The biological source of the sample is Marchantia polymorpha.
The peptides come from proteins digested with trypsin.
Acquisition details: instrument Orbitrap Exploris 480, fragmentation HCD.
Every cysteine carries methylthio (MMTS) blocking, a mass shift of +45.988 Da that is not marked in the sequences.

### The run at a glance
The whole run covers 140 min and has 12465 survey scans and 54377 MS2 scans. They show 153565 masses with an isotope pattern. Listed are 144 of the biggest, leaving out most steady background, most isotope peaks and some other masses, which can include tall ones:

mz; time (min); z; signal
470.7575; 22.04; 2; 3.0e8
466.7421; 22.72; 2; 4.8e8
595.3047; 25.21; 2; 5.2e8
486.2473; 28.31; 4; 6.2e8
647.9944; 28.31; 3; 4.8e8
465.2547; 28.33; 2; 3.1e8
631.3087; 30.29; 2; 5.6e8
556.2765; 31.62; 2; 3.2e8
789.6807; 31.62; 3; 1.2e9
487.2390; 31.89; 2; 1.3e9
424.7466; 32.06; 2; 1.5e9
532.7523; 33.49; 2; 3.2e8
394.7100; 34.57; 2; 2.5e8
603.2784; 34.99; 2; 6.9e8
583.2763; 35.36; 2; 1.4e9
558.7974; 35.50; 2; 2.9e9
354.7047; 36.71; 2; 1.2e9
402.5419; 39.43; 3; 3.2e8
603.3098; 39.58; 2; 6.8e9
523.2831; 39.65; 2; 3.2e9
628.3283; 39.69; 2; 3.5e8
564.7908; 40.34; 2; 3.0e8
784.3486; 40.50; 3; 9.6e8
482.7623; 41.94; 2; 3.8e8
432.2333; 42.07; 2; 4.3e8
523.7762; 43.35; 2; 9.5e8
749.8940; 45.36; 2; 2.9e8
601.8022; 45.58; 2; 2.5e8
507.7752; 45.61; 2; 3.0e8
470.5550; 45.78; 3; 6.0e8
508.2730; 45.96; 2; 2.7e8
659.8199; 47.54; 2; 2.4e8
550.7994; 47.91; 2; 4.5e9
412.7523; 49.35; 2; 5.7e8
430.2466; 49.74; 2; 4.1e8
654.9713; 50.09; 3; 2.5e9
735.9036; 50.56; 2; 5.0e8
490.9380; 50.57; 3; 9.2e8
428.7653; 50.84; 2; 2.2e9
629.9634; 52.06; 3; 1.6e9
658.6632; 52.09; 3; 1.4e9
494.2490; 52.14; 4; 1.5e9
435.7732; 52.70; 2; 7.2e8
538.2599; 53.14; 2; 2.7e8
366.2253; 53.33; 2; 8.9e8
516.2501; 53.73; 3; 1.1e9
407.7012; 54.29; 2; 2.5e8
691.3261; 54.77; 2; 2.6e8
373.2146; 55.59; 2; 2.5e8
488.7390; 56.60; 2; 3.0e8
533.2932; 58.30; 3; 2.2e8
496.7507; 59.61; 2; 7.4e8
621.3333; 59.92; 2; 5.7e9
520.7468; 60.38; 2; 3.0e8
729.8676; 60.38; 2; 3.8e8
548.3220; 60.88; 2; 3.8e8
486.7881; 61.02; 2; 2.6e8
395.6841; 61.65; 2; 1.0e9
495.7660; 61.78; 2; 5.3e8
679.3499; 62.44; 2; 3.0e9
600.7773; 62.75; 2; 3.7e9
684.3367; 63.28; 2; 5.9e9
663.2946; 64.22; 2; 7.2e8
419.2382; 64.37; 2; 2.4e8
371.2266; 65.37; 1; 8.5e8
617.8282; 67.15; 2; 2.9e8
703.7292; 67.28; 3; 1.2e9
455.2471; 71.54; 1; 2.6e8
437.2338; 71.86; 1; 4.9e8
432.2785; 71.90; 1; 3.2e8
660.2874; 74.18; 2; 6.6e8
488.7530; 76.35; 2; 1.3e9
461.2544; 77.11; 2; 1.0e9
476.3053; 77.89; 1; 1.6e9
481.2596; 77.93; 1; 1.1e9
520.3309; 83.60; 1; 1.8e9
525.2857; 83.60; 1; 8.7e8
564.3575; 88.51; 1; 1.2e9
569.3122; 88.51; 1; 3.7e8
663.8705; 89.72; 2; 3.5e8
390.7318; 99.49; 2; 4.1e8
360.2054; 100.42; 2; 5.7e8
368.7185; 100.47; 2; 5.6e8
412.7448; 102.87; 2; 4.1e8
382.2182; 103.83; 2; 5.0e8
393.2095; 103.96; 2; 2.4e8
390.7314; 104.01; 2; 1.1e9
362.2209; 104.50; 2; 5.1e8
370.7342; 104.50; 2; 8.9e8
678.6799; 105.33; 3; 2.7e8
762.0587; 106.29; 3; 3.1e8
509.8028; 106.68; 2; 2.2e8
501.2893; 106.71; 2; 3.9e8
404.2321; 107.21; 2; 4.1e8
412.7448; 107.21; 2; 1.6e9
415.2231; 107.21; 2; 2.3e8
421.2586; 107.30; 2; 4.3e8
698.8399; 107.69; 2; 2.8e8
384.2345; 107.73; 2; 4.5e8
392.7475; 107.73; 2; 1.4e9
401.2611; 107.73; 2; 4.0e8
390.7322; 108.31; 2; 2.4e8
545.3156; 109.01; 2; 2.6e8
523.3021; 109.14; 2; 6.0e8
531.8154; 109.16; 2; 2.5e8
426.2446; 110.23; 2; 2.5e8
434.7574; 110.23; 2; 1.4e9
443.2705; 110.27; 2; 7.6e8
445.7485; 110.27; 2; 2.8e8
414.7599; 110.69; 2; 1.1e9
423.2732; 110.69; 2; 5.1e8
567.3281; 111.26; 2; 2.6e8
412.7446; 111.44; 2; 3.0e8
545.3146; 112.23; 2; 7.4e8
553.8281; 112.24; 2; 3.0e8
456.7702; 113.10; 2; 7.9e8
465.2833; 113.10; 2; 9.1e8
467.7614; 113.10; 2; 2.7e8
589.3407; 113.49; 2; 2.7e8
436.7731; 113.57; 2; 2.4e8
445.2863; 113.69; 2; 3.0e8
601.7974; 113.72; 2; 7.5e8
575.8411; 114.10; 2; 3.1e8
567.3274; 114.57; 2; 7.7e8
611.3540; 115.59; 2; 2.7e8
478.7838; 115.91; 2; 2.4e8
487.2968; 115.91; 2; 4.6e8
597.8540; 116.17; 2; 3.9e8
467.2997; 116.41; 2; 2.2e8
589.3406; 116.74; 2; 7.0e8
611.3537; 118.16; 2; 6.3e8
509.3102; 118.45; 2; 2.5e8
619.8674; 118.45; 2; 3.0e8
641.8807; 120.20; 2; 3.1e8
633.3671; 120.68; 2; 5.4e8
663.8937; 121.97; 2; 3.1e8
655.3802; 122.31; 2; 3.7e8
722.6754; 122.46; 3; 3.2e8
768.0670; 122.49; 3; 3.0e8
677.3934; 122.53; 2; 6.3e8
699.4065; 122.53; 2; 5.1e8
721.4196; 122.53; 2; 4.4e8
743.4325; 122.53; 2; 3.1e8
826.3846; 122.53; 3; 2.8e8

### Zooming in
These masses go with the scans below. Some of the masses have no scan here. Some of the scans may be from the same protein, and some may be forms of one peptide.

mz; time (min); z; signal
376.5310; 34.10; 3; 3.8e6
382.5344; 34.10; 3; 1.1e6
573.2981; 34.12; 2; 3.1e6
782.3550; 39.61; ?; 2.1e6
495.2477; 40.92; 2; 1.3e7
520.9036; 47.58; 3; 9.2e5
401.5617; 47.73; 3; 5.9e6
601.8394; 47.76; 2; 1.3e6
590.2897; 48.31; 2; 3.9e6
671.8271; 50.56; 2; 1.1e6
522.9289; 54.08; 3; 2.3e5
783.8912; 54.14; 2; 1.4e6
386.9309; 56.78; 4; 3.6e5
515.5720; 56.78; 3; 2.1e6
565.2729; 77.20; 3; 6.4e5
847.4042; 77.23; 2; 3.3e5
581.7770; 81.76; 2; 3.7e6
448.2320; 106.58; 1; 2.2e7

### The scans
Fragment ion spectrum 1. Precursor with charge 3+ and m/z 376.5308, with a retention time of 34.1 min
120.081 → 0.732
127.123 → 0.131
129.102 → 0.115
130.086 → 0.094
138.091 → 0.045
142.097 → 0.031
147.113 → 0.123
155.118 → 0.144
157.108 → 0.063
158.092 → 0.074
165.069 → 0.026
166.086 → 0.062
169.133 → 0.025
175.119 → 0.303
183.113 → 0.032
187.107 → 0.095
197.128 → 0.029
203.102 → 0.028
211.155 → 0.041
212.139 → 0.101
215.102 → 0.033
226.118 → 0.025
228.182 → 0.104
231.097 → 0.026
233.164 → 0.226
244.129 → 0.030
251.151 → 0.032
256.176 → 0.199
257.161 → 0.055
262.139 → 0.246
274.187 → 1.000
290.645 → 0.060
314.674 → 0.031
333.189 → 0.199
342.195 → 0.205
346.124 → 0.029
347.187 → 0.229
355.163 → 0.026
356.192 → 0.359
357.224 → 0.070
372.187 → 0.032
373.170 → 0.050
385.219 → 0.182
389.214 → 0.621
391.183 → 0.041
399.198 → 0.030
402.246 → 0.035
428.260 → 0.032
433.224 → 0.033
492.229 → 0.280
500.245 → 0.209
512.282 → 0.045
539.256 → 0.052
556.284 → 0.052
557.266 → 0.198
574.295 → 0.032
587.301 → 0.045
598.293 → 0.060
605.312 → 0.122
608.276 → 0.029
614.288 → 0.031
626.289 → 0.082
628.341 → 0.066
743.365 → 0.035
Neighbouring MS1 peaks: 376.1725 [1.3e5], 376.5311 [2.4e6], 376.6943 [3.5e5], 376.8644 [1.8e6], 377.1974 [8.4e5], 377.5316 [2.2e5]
Fragment assignments:
m/z 175.119: y1
m/z 274.187: y2
m/z 389.214: y3
m/z 628.341: y6
m/z 314.674: y6++
m/z 743.365: y7
m/z 372.187: y7++
m/z 256.176: b2
m/z 385.219: b3
m/z 500.245: b4
m/z 557.266: b5
m/z 626.289: b6
m/z 157.108: y1-H2O
m/z 158.092: y1-NH3
m/z 257.161: y2-NH3
m/z 120.081: b2-NH3++
m/z 539.256: b5-H2O
m/z 608.276: b6-H2O
m/z 228.182: a2
m/z 357.224: a3
m/z 598.293: a6
m/z 155.118: internal S(-18.01)L-CO
m/z 183.113: internal S(-18.01)L
m/z 187.107: internal DV-CO
m/z 215.102: internal DV
m/z 355.163: internal DGS(-18.01)L
Interpretation: RVEDGS(-18.01)LDVR (highly likely)

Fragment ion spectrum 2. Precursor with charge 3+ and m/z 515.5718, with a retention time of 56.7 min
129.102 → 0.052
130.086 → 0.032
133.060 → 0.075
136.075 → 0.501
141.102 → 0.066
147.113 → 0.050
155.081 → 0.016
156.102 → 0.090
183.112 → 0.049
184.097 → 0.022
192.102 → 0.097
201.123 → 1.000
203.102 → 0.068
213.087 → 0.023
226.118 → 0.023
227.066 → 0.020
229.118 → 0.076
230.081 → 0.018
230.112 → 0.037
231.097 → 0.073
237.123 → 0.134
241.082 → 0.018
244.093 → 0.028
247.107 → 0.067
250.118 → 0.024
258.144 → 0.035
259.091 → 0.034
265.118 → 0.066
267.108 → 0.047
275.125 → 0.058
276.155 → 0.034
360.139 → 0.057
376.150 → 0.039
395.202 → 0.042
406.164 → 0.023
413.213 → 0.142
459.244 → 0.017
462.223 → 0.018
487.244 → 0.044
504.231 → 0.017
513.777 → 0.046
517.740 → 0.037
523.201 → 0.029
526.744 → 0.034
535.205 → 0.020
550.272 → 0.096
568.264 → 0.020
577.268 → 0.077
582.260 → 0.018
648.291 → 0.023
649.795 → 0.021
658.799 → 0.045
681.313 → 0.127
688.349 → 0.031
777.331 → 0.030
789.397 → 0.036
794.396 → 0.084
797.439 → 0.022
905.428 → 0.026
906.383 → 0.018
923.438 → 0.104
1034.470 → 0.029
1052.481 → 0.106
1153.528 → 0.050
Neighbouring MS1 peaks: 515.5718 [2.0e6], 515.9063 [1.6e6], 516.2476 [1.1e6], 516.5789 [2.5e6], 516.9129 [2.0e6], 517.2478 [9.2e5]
Fragment assignments:
m/z 147.113: y1
m/z 276.155: y2
m/z 413.213: y3
m/z 550.272: y4
m/z 681.313: y5
m/z 794.396: y6
m/z 923.438: y7
m/z 462.223: y7++
m/z 1052.481: y8
m/z 526.744: y8++
m/z 1153.528: y9
m/z 577.268: y9++
m/z 658.799: y10++
m/z 229.118: b2
m/z 129.102: y1-H2O
m/z 130.086: y1-NH3
m/z 258.144: y2-H2O
m/z 395.202: y3-H2O
m/z 905.428: y7-H2O
m/z 1034.470: y8-H2O
m/z 517.740: y8-H2O++
m/z 568.264: y9-H2O++
m/z 649.795: y10-H2O++
m/z 201.123: a2
m/z 203.102: internal TE-CO
m/z 213.087: internal TE-H2O
m/z 231.097: internal TE
m/z 237.123: internal YT-CO
m/z 241.082: internal EE-H2O
m/z 247.107: internal YT-H2O
m/z 259.091: internal EE
m/z 265.118: internal YT
m/z 267.108: internal HE
m/z 275.125: internal HH
m/z 360.139: internal TEE
m/z 406.164: internal MHH
m/z 523.201: internal YTEE
m/z 535.205: internal MHHE
m/z 136.075: imm(Y)
Interpretation: DIYTEEIMHHEK (almost certain)

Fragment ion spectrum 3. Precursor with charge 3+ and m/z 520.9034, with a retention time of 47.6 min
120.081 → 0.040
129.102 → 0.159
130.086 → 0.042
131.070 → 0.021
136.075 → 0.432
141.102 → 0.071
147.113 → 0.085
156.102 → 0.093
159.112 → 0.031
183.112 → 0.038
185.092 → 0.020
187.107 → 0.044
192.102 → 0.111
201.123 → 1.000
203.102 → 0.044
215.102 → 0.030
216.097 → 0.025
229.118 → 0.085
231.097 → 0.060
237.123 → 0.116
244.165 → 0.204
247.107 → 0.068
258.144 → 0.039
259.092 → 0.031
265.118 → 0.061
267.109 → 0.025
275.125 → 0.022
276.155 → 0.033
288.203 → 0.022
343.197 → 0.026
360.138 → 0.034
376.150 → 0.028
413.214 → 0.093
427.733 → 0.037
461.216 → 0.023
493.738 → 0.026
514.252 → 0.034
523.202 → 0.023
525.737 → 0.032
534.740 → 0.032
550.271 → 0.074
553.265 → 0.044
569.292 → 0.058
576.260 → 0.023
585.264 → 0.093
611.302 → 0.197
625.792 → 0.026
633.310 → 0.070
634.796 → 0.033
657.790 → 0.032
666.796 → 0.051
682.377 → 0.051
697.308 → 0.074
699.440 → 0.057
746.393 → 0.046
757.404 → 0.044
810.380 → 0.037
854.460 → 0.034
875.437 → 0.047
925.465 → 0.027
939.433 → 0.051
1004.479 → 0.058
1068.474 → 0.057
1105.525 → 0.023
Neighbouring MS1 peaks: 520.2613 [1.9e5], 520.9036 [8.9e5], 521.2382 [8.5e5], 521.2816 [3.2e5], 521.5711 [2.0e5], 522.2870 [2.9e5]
Compared with scan 2, this peptide measures about 15.99 Da heavier. Recurring here: scan 2's b2, y1, y2, y3 and y4. Moved by the same mass, divided by the ion's charge: that scan's y5 to 697.308, y7 to 939.433, y8 to 1068.474, y8++ to 534.740, y9++ to 585.264.
Fragment assignments:
m/z 147.113: y1
m/z 276.155: y2
m/z 413.214: y3
m/z 550.271: y4
m/z 697.308: y5
m/z 939.433: y7
m/z 1068.474: y8
m/z 534.740: y8++
m/z 585.264: y9++
m/z 666.796: y10++
m/z 229.118: b2
m/z 129.102: y1-H2O
m/z 130.086: y1-NH3
m/z 258.144: y2-H2O
m/z 633.310: y5-CH4SO
m/z 746.393: y6-CH4SO
m/z 875.437: y7-CH4SO
m/z 461.216: y7-H2O++
m/z 1004.479: y8-CH4SO
m/z 525.737: y8-H2O++
m/z 1105.525: y9-CH4SO
m/z 553.265: y9-CH4SO++
m/z 576.260: y9-H2O++
m/z 634.796: y10-CH4SO++
m/z 657.790: y10-H2O++
m/z 201.123: a2
m/z 203.102: internal TE-CO
m/z 231.097: internal TE
m/z 237.123: internal YT-CO
m/z 247.107: internal YT-H2O
m/z 259.092: internal EE
m/z 265.118: internal YT
m/z 267.109: internal HE
m/z 275.125: internal HH
m/z 360.138: internal TEE
m/z 523.202: internal YTEE
m/z 136.075: imm(Y)
Interpretation: DIYTEEIM(+15.99)HHEK (almost certain)

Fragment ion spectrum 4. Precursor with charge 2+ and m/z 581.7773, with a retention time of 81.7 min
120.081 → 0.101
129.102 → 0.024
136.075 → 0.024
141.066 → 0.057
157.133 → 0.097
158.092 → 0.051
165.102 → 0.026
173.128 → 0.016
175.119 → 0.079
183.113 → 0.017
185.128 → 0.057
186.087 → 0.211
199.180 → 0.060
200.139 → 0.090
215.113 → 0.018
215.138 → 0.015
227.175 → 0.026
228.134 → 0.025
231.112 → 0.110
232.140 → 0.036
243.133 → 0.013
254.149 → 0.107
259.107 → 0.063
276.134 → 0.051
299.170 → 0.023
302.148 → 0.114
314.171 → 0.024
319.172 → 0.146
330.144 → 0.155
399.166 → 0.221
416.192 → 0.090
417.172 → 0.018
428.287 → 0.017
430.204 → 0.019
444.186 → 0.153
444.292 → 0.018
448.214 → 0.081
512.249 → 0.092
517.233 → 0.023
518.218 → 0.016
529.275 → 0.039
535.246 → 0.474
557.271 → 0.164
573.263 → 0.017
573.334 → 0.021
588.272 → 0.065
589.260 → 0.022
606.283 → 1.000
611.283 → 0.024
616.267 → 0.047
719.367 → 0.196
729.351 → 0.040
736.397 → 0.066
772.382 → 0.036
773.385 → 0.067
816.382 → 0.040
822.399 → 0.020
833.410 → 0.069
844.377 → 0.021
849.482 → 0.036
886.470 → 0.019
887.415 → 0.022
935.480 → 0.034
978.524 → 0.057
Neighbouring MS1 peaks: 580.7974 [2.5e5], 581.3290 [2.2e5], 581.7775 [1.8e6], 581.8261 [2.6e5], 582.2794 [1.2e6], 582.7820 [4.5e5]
Fragment assignments:
m/z 175.119: y1
m/z 232.140: y2
m/z 319.172: y3
m/z 448.214: y4
m/z 535.246: y5
m/z 606.283: y6
m/z 719.367: y7
m/z 833.410: y8
m/z 259.107: b2
m/z 330.144: b3
m/z 444.186: b4
m/z 557.271: b5
m/z 844.377: b8
m/z 158.092: y1-NH3
m/z 215.113: y2-NH3
m/z 430.204: y4-H2O
m/z 517.233: y5-H2O
m/z 518.218: y5-NH3
m/z 588.272: y6-H2O
m/z 589.260: y6-NH3
m/z 816.382: y8-NH3
m/z 887.415: y9-NH3
m/z 611.283: b6-NH3
m/z 231.112: a2
m/z 302.148: a3
m/z 416.192: a4
m/z 529.275: a5
m/z 573.263: parent-NH3++
m/z 157.133: internal IA-CO
m/z 185.128: internal IA
m/z 186.087: internal AN
m/z 200.139: internal NI-CO
m/z 228.134: internal NI
m/z 299.170: internal ANI
m/z 120.081: imm(F)
Interpretation: (-17.03)-QFANIASESGR (almost certain)

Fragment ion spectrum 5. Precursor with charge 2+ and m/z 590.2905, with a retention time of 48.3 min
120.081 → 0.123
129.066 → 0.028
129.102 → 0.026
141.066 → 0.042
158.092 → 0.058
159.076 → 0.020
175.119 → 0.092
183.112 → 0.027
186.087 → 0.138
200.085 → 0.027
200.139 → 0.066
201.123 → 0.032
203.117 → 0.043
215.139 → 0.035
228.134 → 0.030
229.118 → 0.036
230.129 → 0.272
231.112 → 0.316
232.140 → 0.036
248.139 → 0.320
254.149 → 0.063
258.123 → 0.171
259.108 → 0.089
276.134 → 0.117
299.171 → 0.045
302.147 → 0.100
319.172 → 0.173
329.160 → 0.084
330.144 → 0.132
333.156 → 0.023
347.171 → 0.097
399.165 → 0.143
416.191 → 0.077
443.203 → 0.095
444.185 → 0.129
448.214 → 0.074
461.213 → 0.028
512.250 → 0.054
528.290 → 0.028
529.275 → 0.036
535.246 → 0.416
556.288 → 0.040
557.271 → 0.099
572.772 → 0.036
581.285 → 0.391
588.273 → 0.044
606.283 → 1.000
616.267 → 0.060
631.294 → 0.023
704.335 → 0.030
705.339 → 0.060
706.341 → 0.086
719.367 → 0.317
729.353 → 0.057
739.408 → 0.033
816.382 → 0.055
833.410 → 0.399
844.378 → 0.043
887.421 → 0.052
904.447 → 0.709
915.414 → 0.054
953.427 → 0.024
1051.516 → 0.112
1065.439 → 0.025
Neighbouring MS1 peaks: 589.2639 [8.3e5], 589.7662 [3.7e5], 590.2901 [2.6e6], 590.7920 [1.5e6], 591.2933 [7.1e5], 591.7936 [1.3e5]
Compared with scan 4, this peptide measures about 17.03 Da heavier. Recurring here: that scan's y1, y2, y3, y4, y5, y6, y7 and y8. Moved by the same mass: scan 4's b2 to 276.134, b3 to 347.171, b4 to 461.213.
Fragment assignments:
m/z 175.119: y1
m/z 232.140: y2
m/z 319.172: y3
m/z 448.214: y4
m/z 535.246: y5
m/z 606.283: y6
m/z 719.367: y7
m/z 833.410: y8
m/z 904.447: y9
m/z 1051.516: y10
m/z 276.134: b2
m/z 347.171: b3
m/z 461.213: b4
m/z 158.092: y1-NH3
m/z 302.147: y3-NH3
m/z 588.273: y6-H2O
m/z 816.382: y8-NH3
m/z 887.421: y9-NH3
m/z 258.123: b2-H2O
m/z 259.108: b2-NH3
m/z 329.160: b3-H2O
m/z 330.144: b3-NH3
m/z 443.203: b4-H2O
m/z 444.185: b4-NH3
m/z 556.288: b5-H2O
m/z 557.271: b5-NH3
m/z 844.378: b8-NH3
m/z 248.139: a2
m/z 581.285: parent-H2O++
m/z 141.066: internal AS-H2O
m/z 159.076: internal AS
m/z 186.087: internal AN
m/z 200.139: internal NI-CO
m/z 228.134: internal NI
m/z 299.171: internal ANI
m/z 333.156: internal FAN
m/z 120.081: imm(F)
Interpretation: QFANIASESGR (almost certain)

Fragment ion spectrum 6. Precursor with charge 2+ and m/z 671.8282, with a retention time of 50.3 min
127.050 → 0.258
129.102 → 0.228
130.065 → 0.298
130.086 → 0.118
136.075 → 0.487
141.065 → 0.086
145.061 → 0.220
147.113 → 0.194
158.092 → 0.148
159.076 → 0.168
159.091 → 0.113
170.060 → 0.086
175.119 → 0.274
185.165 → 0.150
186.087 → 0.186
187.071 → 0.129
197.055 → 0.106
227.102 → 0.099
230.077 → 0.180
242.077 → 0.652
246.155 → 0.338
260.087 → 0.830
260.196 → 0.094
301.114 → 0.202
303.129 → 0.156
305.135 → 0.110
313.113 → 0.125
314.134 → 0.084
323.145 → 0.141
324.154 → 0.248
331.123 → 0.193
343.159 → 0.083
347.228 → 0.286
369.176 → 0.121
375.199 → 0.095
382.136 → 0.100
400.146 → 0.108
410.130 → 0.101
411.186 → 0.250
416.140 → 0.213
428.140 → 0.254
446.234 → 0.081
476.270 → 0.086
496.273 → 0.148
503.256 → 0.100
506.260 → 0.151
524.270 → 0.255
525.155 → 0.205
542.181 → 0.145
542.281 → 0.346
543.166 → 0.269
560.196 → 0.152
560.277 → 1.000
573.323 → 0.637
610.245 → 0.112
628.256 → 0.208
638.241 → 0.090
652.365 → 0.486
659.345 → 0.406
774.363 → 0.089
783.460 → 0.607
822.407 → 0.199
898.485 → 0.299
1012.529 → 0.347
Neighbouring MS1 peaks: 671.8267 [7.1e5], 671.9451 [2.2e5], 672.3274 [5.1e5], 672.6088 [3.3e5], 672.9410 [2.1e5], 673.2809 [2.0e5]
Fragment assignments:
m/z 147.113: y1
m/z 260.196: y2
m/z 347.228: y3
m/z 476.270: y4
m/z 573.323: y5
m/z 783.460: y7
m/z 898.485: y8
m/z 1012.529: y9
m/z 542.281: y10++
m/z 145.061: b2
m/z 260.087: b3
m/z 331.123: b4
m/z 560.196: b6
m/z 129.102: y1-H2O
m/z 130.086: y1-NH3
m/z 652.365: y6-H2O
m/z 127.050: b2-H2O
m/z 242.077: b3-H2O
m/z 313.113: b4-H2O
m/z 428.140: b5-NH3
m/z 542.181: b6-H2O
m/z 543.166: b6-NH3
m/z 303.129: a4
m/z 158.092: internal AN-CO
m/z 159.076: internal DA-CO
m/z 186.087: internal AN
m/z 187.071: internal DA
m/z 227.102: internal PE
m/z 230.077: internal ND
m/z 301.114: internal DAN
m/z 314.134: internal PES
m/z 324.154: internal PPE
m/z 343.159: internal NDI
m/z 411.186: internal PPES
m/z 416.140: internal DAND
m/z 524.270: internal PPESL
Interpretation: GSDANDIPPESLK (almost certain)

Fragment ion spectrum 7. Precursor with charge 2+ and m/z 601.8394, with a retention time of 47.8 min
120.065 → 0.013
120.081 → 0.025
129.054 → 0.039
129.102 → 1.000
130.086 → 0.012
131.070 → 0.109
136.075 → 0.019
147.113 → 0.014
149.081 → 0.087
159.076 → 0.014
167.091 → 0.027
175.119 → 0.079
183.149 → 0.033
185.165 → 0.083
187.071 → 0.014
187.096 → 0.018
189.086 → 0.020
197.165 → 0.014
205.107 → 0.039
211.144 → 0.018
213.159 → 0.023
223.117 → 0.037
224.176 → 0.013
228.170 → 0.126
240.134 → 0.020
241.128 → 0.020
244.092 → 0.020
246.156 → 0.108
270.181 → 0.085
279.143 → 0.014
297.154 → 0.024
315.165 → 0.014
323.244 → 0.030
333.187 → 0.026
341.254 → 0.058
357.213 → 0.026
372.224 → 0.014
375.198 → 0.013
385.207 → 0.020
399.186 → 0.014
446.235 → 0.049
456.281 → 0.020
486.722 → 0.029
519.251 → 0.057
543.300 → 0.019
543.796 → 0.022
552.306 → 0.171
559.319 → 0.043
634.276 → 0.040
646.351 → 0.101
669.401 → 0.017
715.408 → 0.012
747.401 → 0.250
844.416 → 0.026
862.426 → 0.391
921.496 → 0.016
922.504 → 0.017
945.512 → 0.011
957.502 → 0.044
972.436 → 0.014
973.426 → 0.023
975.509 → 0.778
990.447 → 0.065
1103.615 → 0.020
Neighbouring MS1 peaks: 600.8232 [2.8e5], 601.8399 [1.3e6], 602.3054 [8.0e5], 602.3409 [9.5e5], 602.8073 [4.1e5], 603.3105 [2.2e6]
Fragment assignments:
m/z 175.119: y1
m/z 246.156: y2
m/z 375.198: y3
m/z 446.235: y4
m/z 559.319: y5
m/z 646.351: y6
m/z 747.401: y7
m/z 862.426: y8
m/z 975.509: y9
m/z 552.306: y10++
m/z 228.170: b2
m/z 341.254: b3
m/z 456.281: b4
m/z 315.165: y6-NH3++
m/z 844.416: y8-H2O
m/z 957.502: y9-H2O
m/z 543.300: y10-H2O++
m/z 543.796: y10-NH3++
m/z 211.144: b2-NH3
m/z 323.244: b3-H2O
m/z 189.086: internal TS
m/z 357.213: internal KLD
m/z 385.207: internal IAEA
Interpretation: VKLDTSIAEAR (almost certain)

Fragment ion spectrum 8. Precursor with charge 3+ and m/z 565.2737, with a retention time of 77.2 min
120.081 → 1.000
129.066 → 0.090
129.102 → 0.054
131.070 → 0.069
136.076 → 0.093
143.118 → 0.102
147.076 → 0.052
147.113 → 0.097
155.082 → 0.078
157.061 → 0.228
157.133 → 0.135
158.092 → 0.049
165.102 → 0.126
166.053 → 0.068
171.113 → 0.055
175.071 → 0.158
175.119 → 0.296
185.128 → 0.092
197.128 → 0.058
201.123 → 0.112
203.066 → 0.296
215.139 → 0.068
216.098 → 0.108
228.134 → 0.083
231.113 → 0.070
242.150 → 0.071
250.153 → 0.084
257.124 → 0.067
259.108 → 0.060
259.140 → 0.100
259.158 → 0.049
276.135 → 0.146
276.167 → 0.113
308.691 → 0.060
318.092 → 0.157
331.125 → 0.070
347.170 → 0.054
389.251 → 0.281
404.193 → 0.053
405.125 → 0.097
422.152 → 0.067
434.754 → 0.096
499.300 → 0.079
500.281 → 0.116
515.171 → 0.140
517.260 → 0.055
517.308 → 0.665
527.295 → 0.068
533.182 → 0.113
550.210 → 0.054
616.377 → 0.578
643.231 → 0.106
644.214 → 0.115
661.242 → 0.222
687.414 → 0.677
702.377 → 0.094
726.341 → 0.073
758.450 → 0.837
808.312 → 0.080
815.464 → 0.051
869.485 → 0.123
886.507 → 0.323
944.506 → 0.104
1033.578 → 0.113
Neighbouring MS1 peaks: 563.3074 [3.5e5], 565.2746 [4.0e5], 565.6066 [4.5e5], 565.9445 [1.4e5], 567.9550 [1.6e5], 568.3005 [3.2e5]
Fragment assignments:
m/z 175.119: y1
m/z 276.167: y2
m/z 389.251: y3
m/z 517.308: y4
m/z 259.158: y4++
m/z 616.377: y5
m/z 308.691: y5++
m/z 687.414: y6
m/z 758.450: y7
m/z 886.507: y8
m/z 1033.578: y9
m/z 203.066: b2
m/z 318.092: b3
m/z 405.125: b4
m/z 533.182: b5
m/z 661.242: b6
m/z 808.312: b7
m/z 158.092: y1-NH3
m/z 259.140: y2-NH3
m/z 499.300: y4-H2O
m/z 500.281: y4-NH3
m/z 250.153: y4-H2O++
m/z 869.485: y8-NH3
m/z 434.754: y8-H2O++
m/z 515.171: b5-H2O
m/z 643.231: b6-H2O
m/z 644.214: b6-NH3
m/z 175.071: a2
m/z 143.118: internal AV-CO
m/z 171.113: internal AV
m/z 197.128: internal LT-H2O
m/z 215.139: internal LT
m/z 216.098: internal SQ
m/z 228.134: internal VQ
m/z 242.150: internal QL
m/z 257.124: internal QQ
m/z 276.135: internal QF
m/z 331.125: internal DSQ
m/z 347.170: internal FQA
m/z 404.193: internal QQF
m/z 120.081: imm(F)
Interpretation: SDDSQQFQAAVQLTR (almost certain)

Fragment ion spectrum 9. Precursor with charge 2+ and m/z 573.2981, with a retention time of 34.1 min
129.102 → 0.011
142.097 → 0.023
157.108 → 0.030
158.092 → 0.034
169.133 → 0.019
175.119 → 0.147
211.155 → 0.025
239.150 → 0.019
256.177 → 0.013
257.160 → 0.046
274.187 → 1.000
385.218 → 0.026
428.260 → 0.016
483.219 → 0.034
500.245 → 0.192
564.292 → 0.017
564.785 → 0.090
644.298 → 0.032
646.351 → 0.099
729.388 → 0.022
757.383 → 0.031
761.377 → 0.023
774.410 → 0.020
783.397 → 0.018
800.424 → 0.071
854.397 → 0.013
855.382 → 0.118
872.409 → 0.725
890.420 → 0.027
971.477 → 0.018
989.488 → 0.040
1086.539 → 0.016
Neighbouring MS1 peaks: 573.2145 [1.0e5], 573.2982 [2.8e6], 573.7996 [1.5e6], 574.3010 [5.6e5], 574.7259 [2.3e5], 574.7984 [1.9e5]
Relative to scan 1, this peptide measures about 18.01 Da heavier. The peaks in common include scan 1's b2, b3, b4, y1 and y2. Moved by the same mass: scan 1's b6 to 644.298, y6 to 646.351, y7 to 761.377.
Fragment assignments:
m/z 175.119: y1
m/z 274.187: y2
m/z 646.351: y6
m/z 761.377: y7
m/z 890.420: y8
m/z 989.488: y9
m/z 256.177: b2
m/z 385.218: b3
m/z 500.245: b4
m/z 644.298: b6
m/z 757.383: b7
m/z 872.409: b8
m/z 971.477: b9
m/z 157.108: y1-H2O
m/z 158.092: y1-NH3
m/z 257.160: y2-NH3
m/z 239.150: b2-NH3
m/z 483.219: b4-NH3
m/z 854.397: b8-H2O
m/z 855.382: b8-NH3
m/z 729.388: a7
m/z 564.292: parent-H2O++
m/z 564.785: parent-NH3++
Interpretation: RVEDGSLDVR (almost certain)

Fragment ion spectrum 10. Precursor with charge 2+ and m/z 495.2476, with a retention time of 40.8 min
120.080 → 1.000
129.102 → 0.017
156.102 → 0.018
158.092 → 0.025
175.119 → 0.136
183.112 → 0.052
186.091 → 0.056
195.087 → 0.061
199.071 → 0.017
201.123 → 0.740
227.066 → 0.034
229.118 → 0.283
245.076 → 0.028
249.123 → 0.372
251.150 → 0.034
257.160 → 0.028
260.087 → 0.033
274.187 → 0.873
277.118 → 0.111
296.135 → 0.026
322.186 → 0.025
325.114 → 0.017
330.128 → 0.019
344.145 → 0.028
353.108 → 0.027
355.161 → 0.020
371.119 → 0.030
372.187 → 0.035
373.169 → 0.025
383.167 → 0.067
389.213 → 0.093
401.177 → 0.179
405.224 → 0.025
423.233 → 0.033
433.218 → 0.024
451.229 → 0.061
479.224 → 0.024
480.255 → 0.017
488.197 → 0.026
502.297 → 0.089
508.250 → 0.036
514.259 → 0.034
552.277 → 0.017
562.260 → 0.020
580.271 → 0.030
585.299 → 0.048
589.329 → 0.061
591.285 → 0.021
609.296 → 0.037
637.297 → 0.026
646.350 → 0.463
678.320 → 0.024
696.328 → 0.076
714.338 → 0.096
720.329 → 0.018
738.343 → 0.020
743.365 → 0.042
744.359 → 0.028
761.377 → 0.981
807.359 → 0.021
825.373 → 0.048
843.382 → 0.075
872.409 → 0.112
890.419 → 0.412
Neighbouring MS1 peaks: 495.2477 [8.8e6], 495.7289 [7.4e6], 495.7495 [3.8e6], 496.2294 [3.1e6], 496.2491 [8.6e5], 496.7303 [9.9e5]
Against scan 9, the neutral mass is about 156.10 Da lighter. Recurring here: that scan's y1, y2, y6, y7 and y8. Shifted by that mass: scan 9's b3 to 229.118 (b2 here), b4 to 344.145 (b3 here), b6 to 488.197 (b5 here).
Fragment assignments:
m/z 175.119: y1
m/z 274.187: y2
m/z 389.213: y3
m/z 502.297: y4
m/z 589.329: y5
m/z 646.350: y6
m/z 761.377: y7
m/z 890.419: y8
m/z 229.118: b2
m/z 344.145: b3
m/z 488.197: b5
m/z 158.092: y1-NH3
m/z 257.160: y2-NH3
m/z 372.187: y3-NH3
m/z 743.365: y7-H2O
m/z 872.409: y8-H2O
m/z 201.123: a2
m/z 227.066: internal ED-H2O
m/z 245.076: internal ED
m/z 260.087: internal DGS
m/z 373.169: internal DGSL
Interpretation: VEDGSLDVR (almost certain)

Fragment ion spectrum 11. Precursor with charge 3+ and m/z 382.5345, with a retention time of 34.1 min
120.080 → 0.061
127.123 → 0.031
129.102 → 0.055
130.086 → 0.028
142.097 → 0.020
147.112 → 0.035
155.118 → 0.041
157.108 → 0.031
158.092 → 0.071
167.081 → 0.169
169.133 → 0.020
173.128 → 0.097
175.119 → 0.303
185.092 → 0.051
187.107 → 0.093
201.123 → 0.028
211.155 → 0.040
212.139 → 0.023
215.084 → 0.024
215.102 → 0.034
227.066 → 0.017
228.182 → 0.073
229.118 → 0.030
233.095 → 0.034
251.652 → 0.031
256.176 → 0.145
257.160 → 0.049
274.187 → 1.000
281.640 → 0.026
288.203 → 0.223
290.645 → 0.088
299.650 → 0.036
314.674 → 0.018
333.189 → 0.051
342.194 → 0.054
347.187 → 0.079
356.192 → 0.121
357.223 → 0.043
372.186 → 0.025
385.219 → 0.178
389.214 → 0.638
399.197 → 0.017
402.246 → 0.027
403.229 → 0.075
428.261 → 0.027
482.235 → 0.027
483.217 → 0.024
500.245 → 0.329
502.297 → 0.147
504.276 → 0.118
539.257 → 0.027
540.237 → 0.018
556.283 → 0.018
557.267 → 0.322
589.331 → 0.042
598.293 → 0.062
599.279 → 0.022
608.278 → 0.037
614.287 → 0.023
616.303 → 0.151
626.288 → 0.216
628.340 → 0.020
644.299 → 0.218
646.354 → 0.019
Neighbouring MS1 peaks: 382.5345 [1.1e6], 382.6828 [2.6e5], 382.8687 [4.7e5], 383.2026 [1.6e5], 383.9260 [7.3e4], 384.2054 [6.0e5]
Same neutral mass as scan 9, at another charge and at about the same time. Recurring here: scan 9's b2, b3, b4, b6, y1, y2 and y6.
Fragment assignments:
m/z 175.119: y1
m/z 274.187: y2
m/z 389.214: y3
m/z 502.297: y4
m/z 251.652: y4++
m/z 589.331: y5
m/z 646.354: y6
m/z 256.176: b2
m/z 385.219: b3
m/z 500.245: b4
m/z 557.267: b5
m/z 644.299: b6
m/z 157.108: y1-H2O
m/z 158.092: y1-NH3
m/z 257.160: y2-NH3
m/z 372.186: y3-NH3
m/z 628.340: y6-H2O
m/z 314.674: y6-H2O++
m/z 120.080: b2-NH3++
m/z 482.235: b4-H2O
m/z 483.217: b4-NH3
m/z 539.257: b5-H2O
m/z 540.237: b5-NH3
m/z 626.288: b6-H2O
m/z 228.182: a2
m/z 357.223: a3
m/z 616.303: a6
m/z 173.128: internal SL-CO
m/z 187.107: internal DV-CO
m/z 201.123: internal SL
m/z 215.102: internal DV
m/z 229.118: internal VE
Interpretation: RVEDGSLDVR (almost certain)

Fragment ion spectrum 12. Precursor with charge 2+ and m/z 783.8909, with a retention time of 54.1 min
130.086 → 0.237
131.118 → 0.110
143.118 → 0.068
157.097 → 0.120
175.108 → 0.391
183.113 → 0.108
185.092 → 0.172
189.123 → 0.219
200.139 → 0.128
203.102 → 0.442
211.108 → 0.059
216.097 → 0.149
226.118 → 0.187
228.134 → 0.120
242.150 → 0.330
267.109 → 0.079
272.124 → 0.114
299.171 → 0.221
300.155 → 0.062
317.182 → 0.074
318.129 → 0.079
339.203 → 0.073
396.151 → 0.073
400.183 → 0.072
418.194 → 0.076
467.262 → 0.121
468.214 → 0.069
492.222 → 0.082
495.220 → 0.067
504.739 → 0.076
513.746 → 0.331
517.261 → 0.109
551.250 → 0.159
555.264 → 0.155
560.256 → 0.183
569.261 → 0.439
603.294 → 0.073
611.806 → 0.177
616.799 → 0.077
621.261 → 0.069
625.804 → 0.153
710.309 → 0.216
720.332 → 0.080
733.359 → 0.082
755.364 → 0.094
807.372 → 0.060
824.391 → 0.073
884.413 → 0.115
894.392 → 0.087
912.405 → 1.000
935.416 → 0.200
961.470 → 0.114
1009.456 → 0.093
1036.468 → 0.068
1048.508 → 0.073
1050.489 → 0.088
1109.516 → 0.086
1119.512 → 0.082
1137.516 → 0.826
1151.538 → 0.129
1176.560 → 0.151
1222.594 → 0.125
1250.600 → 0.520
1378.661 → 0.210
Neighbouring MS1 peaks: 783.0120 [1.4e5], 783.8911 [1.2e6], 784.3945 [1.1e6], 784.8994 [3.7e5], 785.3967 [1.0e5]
Fragment assignments:
m/z 189.123: y2
m/z 317.182: y3
m/z 203.102: b2
m/z 418.194: b4
m/z 517.261: b5
m/z 912.405: b8
m/z 1009.456: b9
m/z 1137.516: b10
m/z 569.261: b10++
m/z 1250.600: b11
m/z 625.804: b11++
m/z 1378.661: b12
m/z 299.171: y3-H2O
m/z 300.155: y3-NH3
m/z 185.092: b2-H2O
m/z 272.124: b3-H2O
m/z 400.183: b4-H2O
m/z 894.392: b8-H2O
m/z 1119.512: b10-H2O
m/z 560.256: b10-H2O++
m/z 616.799: b11-H2O++
m/z 175.108: a2
m/z 884.413: a8
m/z 1109.516: a10
m/z 200.139: internal QV-CO
m/z 216.097: internal SQ
m/z 226.118: internal PQ
m/z 228.134: internal QV
m/z 242.150: internal QL
m/z 267.109: internal EH
m/z 339.203: internal PQL
m/z 396.151: internal EHE
m/z 467.262: internal PQLQ
m/z 492.222: internal HEPQ
m/z 495.220: internal VEHE
Interpretation: TTSQVEHEPQLQVA (almost certain)

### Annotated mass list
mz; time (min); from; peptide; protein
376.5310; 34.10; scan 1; RVEDGS(-18.01)LDVR; Uncharacterized protein (A0AAF6BA33)
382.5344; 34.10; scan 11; RVEDGSLDVR; Uncharacterized protein (A0AAF6BA33)
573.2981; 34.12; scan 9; RVEDGSLDVR; Uncharacterized protein (A0AAF6BA33)
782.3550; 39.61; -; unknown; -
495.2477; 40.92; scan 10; VEDGSLDVR; Uncharacterized protein (A0AAF6BA33)
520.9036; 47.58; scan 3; DIYTEEIM(+15.99)HHEK; Uncharacterized protein (A0AAF6BA33)
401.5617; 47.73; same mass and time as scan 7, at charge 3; VKLDTSIAEAR; Uncharacterized protein (A0AAF6BA33)
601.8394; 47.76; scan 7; VKLDTSIAEAR; Uncharacterized protein (A0AAF6BA33)
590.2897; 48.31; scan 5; QFANIASESGR; Uncharacterized protein (A0AAF6BA33)
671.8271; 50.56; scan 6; GSDANDIPPESLK; Uncharacterized protein (A0AAF6BA33)
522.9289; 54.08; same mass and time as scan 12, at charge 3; TTSQVEHEPQLQVA; Uncharacterized protein (A0AAF6BA33)
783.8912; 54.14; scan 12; TTSQVEHEPQLQVA; Uncharacterized protein (A0AAF6BA33)
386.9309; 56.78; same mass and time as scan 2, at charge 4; DIYTEEIMHHEK; Uncharacterized protein (A0AAF6BA33)
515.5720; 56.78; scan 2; DIYTEEIMHHEK; Uncharacterized protein (A0AAF6BA33)
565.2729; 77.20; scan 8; SDDSQQFQAAVQLTR; Uncharacterized protein (A0AAF6BA33)
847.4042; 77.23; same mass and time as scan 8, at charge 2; SDDSQQFQAAVQLTR; Uncharacterized protein (A0AAF6BA33)
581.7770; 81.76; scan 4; (-17.03)-QFANIASESGR; Uncharacterized protein (A0AAF6BA33)
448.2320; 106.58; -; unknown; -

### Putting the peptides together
- Scans 1, 2, 3, 4, 5, 6, 7, 8, 9, 10, 11 and 12: 8 peptides of Uncharacterized protein (Mp_4g15120, A0AAF6BA33). These scans cover residues 593-606, 638-649, 662-671, 688-711, 724-738 and 772-782 of its 1483 residues.